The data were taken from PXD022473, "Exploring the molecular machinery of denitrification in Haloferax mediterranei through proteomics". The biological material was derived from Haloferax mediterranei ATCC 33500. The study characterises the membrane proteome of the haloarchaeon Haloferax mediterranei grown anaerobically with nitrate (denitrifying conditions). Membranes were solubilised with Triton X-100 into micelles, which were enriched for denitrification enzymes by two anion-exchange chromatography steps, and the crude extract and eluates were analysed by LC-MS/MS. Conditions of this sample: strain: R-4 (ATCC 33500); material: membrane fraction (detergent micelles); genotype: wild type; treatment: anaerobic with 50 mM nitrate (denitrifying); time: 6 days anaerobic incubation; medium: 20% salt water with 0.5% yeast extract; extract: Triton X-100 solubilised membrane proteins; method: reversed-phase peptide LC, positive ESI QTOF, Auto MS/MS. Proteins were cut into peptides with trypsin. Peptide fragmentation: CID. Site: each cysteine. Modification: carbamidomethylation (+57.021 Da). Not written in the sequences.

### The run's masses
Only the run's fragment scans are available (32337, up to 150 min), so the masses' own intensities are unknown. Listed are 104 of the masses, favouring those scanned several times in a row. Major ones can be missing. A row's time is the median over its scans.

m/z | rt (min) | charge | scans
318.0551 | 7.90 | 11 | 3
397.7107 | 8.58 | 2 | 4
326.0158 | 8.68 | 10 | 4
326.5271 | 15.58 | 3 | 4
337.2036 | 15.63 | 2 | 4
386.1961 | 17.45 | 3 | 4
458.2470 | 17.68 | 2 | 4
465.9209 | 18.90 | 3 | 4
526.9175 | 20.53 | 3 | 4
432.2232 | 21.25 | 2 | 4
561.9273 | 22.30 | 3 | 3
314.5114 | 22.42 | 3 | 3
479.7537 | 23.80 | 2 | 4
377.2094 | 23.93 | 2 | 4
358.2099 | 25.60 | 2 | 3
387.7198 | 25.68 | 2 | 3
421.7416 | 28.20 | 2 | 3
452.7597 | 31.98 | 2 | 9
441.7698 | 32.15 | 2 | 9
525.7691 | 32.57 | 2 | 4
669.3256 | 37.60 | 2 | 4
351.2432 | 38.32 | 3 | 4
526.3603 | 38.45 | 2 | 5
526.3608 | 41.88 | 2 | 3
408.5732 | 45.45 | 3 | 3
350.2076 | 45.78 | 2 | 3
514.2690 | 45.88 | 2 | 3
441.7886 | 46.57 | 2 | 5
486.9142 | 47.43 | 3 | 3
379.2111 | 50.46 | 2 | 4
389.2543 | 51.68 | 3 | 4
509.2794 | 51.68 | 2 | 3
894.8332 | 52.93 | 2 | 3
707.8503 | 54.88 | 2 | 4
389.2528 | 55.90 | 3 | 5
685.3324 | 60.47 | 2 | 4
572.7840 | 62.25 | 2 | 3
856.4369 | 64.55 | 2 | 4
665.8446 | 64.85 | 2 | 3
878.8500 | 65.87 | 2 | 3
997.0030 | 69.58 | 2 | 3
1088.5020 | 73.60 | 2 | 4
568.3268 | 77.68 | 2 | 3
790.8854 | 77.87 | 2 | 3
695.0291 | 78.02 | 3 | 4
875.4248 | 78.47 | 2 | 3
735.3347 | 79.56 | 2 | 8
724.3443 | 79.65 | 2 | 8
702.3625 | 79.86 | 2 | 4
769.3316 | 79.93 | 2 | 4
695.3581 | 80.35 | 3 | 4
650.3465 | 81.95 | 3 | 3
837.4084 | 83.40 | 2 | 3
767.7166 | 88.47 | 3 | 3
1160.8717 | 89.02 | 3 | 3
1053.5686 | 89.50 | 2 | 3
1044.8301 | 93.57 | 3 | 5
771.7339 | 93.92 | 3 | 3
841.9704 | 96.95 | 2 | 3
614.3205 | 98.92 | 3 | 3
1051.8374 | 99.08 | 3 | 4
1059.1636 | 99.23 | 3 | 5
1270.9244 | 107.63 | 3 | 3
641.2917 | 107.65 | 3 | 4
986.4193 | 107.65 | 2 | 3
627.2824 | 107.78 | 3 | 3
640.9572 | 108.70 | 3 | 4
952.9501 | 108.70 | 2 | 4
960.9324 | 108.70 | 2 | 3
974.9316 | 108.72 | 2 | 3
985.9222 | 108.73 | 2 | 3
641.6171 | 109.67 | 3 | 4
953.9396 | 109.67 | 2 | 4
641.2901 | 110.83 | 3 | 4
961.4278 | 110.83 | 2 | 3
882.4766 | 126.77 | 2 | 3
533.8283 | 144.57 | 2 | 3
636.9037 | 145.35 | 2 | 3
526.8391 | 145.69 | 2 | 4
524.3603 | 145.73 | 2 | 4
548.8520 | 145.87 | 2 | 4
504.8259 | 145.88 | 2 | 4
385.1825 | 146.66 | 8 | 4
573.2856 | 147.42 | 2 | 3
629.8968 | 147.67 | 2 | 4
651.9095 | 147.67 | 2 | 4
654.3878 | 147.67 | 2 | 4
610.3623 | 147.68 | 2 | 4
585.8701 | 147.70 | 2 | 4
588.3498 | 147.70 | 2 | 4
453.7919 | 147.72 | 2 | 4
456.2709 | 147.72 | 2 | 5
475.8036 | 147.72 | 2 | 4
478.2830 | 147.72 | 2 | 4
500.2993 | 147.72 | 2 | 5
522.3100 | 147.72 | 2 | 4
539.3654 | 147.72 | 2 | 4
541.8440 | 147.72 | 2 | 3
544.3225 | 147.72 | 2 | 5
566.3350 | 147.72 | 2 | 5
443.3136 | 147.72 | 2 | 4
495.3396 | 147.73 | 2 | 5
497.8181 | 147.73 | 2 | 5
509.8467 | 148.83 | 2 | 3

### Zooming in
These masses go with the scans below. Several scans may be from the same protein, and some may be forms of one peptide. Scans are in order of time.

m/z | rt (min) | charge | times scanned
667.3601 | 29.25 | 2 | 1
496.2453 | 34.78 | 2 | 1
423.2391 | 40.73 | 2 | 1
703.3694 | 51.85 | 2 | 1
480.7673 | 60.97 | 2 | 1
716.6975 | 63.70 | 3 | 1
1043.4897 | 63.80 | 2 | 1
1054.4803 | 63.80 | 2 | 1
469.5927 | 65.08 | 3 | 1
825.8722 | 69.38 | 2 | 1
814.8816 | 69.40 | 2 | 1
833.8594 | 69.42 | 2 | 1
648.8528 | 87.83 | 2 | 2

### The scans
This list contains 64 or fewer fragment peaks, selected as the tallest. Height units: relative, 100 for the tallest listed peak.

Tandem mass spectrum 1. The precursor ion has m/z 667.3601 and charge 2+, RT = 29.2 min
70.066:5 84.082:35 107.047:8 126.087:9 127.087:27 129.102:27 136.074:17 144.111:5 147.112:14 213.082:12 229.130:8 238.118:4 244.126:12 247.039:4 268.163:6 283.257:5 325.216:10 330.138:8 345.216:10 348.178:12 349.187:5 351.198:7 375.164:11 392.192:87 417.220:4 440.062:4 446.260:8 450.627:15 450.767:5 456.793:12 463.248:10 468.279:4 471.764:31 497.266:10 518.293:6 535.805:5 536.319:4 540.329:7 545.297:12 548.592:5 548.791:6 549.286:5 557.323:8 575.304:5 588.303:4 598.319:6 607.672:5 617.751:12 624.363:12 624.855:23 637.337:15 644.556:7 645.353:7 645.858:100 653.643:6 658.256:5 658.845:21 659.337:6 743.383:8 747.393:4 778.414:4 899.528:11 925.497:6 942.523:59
Assigned peaks: nothing assigned
Proposed peptide: unknown

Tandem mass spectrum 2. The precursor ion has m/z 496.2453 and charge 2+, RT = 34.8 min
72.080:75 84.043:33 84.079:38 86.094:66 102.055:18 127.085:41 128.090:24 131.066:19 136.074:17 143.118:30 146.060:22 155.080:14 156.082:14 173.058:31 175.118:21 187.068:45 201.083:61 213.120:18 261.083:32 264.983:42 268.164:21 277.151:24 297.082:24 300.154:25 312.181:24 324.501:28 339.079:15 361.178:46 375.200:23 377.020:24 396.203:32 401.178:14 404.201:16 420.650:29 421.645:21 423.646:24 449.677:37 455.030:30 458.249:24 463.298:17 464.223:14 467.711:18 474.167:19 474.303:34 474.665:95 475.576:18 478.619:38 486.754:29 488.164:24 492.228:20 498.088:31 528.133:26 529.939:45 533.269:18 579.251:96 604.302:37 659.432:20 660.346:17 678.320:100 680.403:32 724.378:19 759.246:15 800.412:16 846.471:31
Assigned peaks: 175.118: y1 | 361.178: y3 | 492.228: y4 | 579.251: y5 | 678.320: y6 | 396.203: y7²⁺ | 201.083: b2 | 72.080: Imm-V | 84.043: Imm-E-H2O | 86.094: Imm-L/I | 102.055: Imm-E
Proposed peptide: AEIVSMGER [99%]

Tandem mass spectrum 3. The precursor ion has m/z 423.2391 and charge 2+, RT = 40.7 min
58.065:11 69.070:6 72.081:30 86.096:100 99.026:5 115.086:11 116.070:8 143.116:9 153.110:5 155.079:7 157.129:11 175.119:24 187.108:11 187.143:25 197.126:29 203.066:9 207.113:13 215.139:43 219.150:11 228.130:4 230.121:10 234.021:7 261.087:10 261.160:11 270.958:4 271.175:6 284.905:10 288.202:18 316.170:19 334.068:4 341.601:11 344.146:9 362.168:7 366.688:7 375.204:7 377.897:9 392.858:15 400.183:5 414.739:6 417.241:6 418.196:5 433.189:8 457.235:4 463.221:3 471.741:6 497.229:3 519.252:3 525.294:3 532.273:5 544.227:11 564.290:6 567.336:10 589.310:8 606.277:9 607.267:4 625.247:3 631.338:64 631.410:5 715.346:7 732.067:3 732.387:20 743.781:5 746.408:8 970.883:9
Assigned peaks: 175.119: y1 | 288.202: y2 | 417.241: y3 | 532.273: y4 | 631.338: y5 | 316.170: y5²⁺ | 732.387: y6 | 215.139: b2 | 271.175: y2-NH3 | 197.126: b2-H2O | 187.143: a2 | 344.146: int VDE | 72.081: Imm-V | 86.096: Imm-L/I
Proposed peptide: ITVDELR [99%]

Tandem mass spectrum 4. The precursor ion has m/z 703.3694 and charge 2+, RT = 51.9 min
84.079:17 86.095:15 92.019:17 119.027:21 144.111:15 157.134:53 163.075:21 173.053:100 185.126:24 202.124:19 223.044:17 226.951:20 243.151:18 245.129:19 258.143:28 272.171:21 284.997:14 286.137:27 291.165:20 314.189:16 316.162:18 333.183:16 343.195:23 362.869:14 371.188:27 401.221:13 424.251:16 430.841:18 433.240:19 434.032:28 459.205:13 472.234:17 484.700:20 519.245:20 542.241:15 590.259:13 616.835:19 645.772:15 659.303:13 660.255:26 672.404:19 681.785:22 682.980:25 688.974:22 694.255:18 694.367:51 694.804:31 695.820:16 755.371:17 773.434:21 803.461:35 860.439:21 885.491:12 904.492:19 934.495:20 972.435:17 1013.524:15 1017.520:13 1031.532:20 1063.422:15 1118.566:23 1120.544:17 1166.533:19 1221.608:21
Assigned peaks: 291.165: y3 | 433.240: y5 | 803.461: y9 | 934.495: y10 | 1221.608: y13 | 185.126: b2 | 371.188: b4 | 472.234: b5 | 1017.520: y11-H2O | 755.371: b8-H2O | 157.134: a2 | 343.195: a4 | 694.367: precursor-H2O²⁺ | 84.079: Imm-K-NH3 | 86.095: Imm-L/I
Proposed peptide: AIGETMAVTVAAGSK [90%]

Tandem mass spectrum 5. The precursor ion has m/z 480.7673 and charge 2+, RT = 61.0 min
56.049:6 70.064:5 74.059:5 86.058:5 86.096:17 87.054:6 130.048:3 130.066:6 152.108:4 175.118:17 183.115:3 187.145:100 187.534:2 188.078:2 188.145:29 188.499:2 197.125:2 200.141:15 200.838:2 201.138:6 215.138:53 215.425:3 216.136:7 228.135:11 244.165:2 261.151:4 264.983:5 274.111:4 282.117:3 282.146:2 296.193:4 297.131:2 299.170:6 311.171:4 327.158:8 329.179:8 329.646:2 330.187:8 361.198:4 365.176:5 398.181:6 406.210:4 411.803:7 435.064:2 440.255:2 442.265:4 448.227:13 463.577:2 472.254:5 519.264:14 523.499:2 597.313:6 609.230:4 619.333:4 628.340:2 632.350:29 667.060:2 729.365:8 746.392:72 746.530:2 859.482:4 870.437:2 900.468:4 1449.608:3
Assigned peaks: 175.118: y1 | 361.198: y2 | 448.227: y3 | 519.264: y4 | 632.350: y5 | 746.392: y6 | 859.482: y7 | 215.138: b2 | 329.179: b3 | 442.265: b4 | 729.365: y6-NH3 | 197.125: b2-H2O | 311.171: b3-H2O | 74.059: a1 | 187.145: a2 | 472.254: precursor-NH3²⁺ | 228.135: int LN | 299.170: int NLA | 86.096: Imm-L/I | 87.054: Imm-N
Proposed peptide: TLNLASWR [99%]

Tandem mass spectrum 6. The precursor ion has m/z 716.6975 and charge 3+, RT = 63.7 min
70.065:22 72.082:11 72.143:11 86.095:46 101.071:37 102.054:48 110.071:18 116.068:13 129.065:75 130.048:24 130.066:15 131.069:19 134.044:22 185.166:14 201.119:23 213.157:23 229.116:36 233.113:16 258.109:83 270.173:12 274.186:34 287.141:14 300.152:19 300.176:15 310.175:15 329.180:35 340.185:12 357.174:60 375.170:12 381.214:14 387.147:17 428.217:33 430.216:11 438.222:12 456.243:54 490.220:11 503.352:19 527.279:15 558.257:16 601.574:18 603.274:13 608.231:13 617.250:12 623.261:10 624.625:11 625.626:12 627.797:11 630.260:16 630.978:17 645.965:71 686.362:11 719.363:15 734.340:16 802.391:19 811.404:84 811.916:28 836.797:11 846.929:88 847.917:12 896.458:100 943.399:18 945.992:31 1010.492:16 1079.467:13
Assigned peaks: 274.186: y2 | 719.363: y12²⁺ | 811.404: y14²⁺ | 846.929: y15²⁺ | 896.458: y16²⁺ | 945.992: y17²⁺ | 129.065: b2 | 258.109: b3 | 357.174: b4 | 456.243: b5 | 527.279: b6 | 802.391: y14-H2O²⁺ | 101.071: a2 | 329.180: a4 | 229.116: int EV | 300.152: int AEV | 70.065: Imm-P | 72.082: Imm-V | 86.095: Imm-L/I | 102.054: Imm-E | 130.066: b2 M+1
Proposed peptide: GAEVVAPSALSYKDEELDVR [90%]

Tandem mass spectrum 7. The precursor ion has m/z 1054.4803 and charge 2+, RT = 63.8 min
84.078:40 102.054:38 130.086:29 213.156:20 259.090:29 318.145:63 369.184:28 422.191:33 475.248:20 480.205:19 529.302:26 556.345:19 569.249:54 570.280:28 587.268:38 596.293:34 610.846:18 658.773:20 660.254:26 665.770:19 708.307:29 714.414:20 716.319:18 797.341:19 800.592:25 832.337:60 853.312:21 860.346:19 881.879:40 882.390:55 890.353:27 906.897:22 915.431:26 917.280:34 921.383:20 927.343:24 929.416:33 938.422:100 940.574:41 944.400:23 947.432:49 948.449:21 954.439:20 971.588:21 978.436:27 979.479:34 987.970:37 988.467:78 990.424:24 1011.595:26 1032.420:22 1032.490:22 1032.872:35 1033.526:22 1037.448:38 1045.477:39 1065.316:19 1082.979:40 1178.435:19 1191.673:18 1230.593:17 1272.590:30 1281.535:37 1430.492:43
Assigned peaks: 596.293: y5 | 954.439: y17²⁺ | 587.268: b5 | 716.319: b6 | 658.773: b12²⁺ | 832.337: b15²⁺ | 881.879: b16²⁺ | 938.422: b17²⁺ | 987.970: b18²⁺ | 569.249: b5-H2O | 929.416: b17-H2O²⁺ | 1045.477: precursor-H2O²⁺ | 102.054: Imm-E | 988.467: b18²⁺ M+1
Proposed peptide: AEEKEEVEADEGPVEVIVD with a sodium ion in place of a proton (+21.982 Da); the site is not settled [90%]

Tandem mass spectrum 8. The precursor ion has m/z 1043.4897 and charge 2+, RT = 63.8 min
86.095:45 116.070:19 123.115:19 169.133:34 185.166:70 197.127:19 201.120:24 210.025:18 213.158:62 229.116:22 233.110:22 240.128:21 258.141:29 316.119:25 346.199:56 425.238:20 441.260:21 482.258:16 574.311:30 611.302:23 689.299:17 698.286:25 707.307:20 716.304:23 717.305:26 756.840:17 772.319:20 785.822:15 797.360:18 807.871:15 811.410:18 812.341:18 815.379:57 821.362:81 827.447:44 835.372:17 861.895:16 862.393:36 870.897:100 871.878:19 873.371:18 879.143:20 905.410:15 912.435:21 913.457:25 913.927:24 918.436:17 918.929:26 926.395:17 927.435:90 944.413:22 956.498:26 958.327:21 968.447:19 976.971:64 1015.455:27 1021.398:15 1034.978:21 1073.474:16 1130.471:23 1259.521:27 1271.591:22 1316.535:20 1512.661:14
Against scan 7, this peptide measures about 21.98 Da lighter. Recurring here: scan 7's b6. Moved by the same mass, divided by the ion's charge: that scan's b15²⁺ to 821.362, b16²⁺ to 870.897, b17²⁺ to 927.435, b18²⁺ to 976.971, y5 to 574.311.
Assigned peaks: 233.110: y2 | 346.199: y3 | 574.311: y5 | 827.447: y8 | 956.498: y9 | 1271.591: y12 | 716.304: b6 | 815.379: b7 | 944.413: b8 | 1015.455: b9 | 1130.471: b10 | 1259.521: b11 | 1316.535: b12 | 707.307: b13²⁺ | 1512.661: b14 | 756.840: b14²⁺ | 821.362: b15²⁺ | 870.897: b16²⁺ | 927.435: b17²⁺ | 976.971: b18²⁺ | 698.286: b6-H2O | 797.360: b7-H2O | 926.395: b8-H2O | 812.341: b15-H2O²⁺ | 861.895: b16-H2O²⁺ | 862.393: b16-NH3²⁺ | 918.436: b17-H2O²⁺ | 918.929: b17-NH3²⁺ | 968.447: b18-NH3²⁺ | 1034.978: precursor-NH3²⁺ | 169.133: int PV-CO | 185.166: int VI-CO | 197.127: int PV | 213.158: int VI | 229.116: int EV | 425.238: int PVEV | 86.095: Imm-L/I
Proposed peptide: AEEKEEVEADEGPVEVIVD [99%]

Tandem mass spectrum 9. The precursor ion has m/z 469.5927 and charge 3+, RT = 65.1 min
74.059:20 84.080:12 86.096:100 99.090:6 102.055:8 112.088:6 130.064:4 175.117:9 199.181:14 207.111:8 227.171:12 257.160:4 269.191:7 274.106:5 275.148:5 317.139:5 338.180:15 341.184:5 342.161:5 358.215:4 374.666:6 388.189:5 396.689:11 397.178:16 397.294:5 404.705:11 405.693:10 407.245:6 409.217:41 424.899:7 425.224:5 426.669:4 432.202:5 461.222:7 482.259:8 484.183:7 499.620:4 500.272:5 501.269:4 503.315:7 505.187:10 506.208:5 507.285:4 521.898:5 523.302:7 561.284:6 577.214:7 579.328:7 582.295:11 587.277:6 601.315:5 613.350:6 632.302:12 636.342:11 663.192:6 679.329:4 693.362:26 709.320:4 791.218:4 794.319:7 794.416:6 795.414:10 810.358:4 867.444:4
Assigned peaks: 175.117: y1 | 338.180: y2 | 409.217: y3 | 579.328: y5 | 636.342: y6 | 693.362: y7 | 794.416: y8 | 227.171: b2 | 500.272: b5 | 613.350: b6 | 482.259: b5-H2O | 867.444: b10-H2O | 199.181: a2 | 74.059: Imm-T | 86.096: Imm-L/I
Proposed peptide: LLTGDITGGGLAYR [99%]

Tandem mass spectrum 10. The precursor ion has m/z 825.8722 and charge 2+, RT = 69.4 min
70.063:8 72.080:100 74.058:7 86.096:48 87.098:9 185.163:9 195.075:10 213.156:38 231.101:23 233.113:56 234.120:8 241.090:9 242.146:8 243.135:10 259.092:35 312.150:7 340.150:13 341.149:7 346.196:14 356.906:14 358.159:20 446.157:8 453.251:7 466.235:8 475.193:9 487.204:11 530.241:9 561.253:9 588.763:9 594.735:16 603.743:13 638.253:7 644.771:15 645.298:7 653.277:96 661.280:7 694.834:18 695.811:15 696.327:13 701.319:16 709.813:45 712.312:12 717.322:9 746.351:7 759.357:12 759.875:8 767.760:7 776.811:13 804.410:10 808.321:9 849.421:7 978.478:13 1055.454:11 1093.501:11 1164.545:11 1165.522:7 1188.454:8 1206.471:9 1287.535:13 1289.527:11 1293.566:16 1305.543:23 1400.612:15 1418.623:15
Assigned peaks: 233.113: y2 | 346.196: y3 | 849.421: y8 | 978.478: y9 | 1093.501: y10 | 1164.545: y11 | 1293.566: y12 | 259.092: b2 | 358.159: b3 | 487.204: b4 | 1055.454: b10 | 1206.471: b11 | 1305.543: b12 | 1418.623: b13 | 340.150: b3-H2O | 1188.454: b11-H2O | 1287.535: b12-H2O | 1400.612: b13-H2O | 231.101: a2 | 70.063: Imm-P | 72.080: Imm-V | 86.096: Imm-L/I | 87.098: Imm-L/I M+1
Proposed peptide: EEVEADEGPVEVIVD with a sodium ion in place of a proton (+21.982 Da); the site is not settled [90%]

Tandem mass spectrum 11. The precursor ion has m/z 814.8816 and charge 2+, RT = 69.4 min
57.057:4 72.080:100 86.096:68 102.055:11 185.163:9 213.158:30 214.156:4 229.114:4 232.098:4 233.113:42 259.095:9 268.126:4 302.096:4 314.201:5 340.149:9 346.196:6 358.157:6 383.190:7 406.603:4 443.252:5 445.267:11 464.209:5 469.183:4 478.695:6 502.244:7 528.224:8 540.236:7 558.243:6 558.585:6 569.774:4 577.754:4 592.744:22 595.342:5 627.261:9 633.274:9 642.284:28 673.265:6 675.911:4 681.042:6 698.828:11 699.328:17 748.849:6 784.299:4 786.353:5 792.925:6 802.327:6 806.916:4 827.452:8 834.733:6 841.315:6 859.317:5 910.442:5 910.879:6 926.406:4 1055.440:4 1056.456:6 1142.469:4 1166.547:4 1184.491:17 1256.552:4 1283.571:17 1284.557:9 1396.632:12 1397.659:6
Against scan 10, this peptide measures about 21.98 Da lighter. The peaks in common include that scan's b2, b3, b10, y2 and y3. Shifted by that mass: that scan's b11 to 1184.491, b12 to 1283.571, b13 to 1396.632, y8 to 827.452.
Assigned peaks: 233.113: y2 | 346.196: y3 | 445.267: y4 | 827.452: y8 | 259.095: b2 | 358.157: b3 | 558.243: b5 | 673.265: b6 | 859.317: b8 | 1055.440: b10 | 1184.491: b11 | 1283.571: b12 | 1396.632: b13 | 340.149: b3-H2O | 540.236: b5-H2O | 784.299: b7-H2O | 841.315: b8-H2O | 102.055: a1 | 185.163: int VI-CO | 213.158: int VI | 302.096: int DEG | 383.190: int EGPV | 72.080: Imm-V | 86.096: Imm-L/I
Proposed peptide: EEVEADEGPVEVIVD [99%]

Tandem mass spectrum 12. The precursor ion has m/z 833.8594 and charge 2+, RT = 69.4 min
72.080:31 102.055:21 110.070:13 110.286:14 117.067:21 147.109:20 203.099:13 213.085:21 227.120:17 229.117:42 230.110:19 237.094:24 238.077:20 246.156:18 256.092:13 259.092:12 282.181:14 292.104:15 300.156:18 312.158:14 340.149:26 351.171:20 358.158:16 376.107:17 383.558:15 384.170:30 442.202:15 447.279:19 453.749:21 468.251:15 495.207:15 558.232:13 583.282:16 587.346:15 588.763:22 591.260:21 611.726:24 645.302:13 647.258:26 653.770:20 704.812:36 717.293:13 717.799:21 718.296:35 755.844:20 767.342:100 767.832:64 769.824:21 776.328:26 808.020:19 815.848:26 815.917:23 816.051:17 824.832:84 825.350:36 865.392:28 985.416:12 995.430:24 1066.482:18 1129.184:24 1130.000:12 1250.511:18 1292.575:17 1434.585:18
Assigned peaks: 865.392: y8 | 259.092: b2 | 358.158: b3 | 558.232: b5 | 1434.585: b13 | 340.149: b3-H2O | 102.055: a1 | 824.832: precursor-H2O²⁺ | 825.350: precursor-NH3²⁺ | 72.080: Imm-V
Proposed peptide: EEVEADEGPVEVIVD with a potassium ion in place of a proton (+37.956 Da) (unlocalised) [40%]; alternatively anything else [60%]

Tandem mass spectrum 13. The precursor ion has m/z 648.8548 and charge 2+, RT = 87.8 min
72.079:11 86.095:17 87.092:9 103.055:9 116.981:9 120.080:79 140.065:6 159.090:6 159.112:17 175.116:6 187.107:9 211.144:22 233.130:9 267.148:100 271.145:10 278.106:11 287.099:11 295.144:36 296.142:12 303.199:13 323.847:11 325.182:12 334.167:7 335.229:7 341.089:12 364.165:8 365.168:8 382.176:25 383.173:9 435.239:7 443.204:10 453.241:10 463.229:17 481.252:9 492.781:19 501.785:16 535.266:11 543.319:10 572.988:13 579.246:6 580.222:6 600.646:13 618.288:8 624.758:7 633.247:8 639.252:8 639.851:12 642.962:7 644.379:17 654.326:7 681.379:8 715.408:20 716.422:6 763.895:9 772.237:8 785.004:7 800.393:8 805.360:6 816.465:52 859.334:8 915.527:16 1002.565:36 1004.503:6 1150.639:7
Assigned peaks: 303.199: y3 | 644.379: y6 | 715.408: y7 | 816.465: y8 | 915.527: y9 | 1002.565: y10 | 501.785: y10²⁺ | 295.144: b2 | 382.176: b3 | 492.781: y10-H2O²⁺ | 364.165: b3-H2O | 463.229: b4-H2O | 267.148: a2 | 639.851: precursor-H2O²⁺ | 159.112: int SV-CO | 187.107: int SV | 211.144: int PL | 72.079: Imm-V | 86.095: Imm-L/I | 120.080: Imm-F
Proposed peptide: FFSVTAPLMGVK [99%]

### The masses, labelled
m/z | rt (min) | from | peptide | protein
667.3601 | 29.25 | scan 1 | unknown | -
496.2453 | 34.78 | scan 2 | AEIVSMGER | lysC
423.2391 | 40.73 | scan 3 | ITVDELR | lysC
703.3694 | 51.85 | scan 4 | AIGETMAVTVAAGSK | pstC2
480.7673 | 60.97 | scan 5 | TLNLASWR | DUF5808 domain-containing protein (I3R618)
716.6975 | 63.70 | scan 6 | GAEVVAPSALSYKDEELDVR | lysC
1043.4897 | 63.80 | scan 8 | AEEKEEVEADEGPVEVIVD | DUF5808 domain-containing protein (I3R618)
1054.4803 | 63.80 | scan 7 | AEEKEEVEADEGPVEVIVD, carrying a sodium ion in place of a proton (+21.982 Da) at an undetermined site | DUF5808 domain-containing protein (I3R618)
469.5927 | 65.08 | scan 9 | LLTGDITGGGLAYR | pstC2
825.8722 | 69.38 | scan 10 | EEVEADEGPVEVIVD + a sodium ion in place of a proton (+21.982 Da) (site open) | DUF5808 domain-containing protein (I3R618)
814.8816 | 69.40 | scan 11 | EEVEADEGPVEVIVD | DUF5808 domain-containing protein (I3R618)
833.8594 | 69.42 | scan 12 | EEVEADEGPVEVIVD with a potassium ion in place of a proton (+37.956 Da) (unlocalised) (only a guess) | DUF5808 domain-containing protein (I3R618), if the peptide is right
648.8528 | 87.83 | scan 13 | FFSVTAPLMGVK | pstC2

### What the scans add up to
- Scans 2, 3 and 6: 3 peptides of Aspartokinase (lysC, I3R0J2). These scans cover residues 63-71, 193-199 and 205-224 of its 392 residues.
- Scans 4, 9 and 13: 3 peptides of Phosphate transport system permease protein (pstC2, I3R760). These scans cover residues 52-63, 235-249 and 275-288 of its 319 residues.
- Scans 5, 7, 8, 10 and 11: 3 peptides of DUF5808 domain-containing protein (HFX_1985, I3R618). These scans cover residues 47-54 and 73-91 of its 91 residues. Scan 12 may belong here too.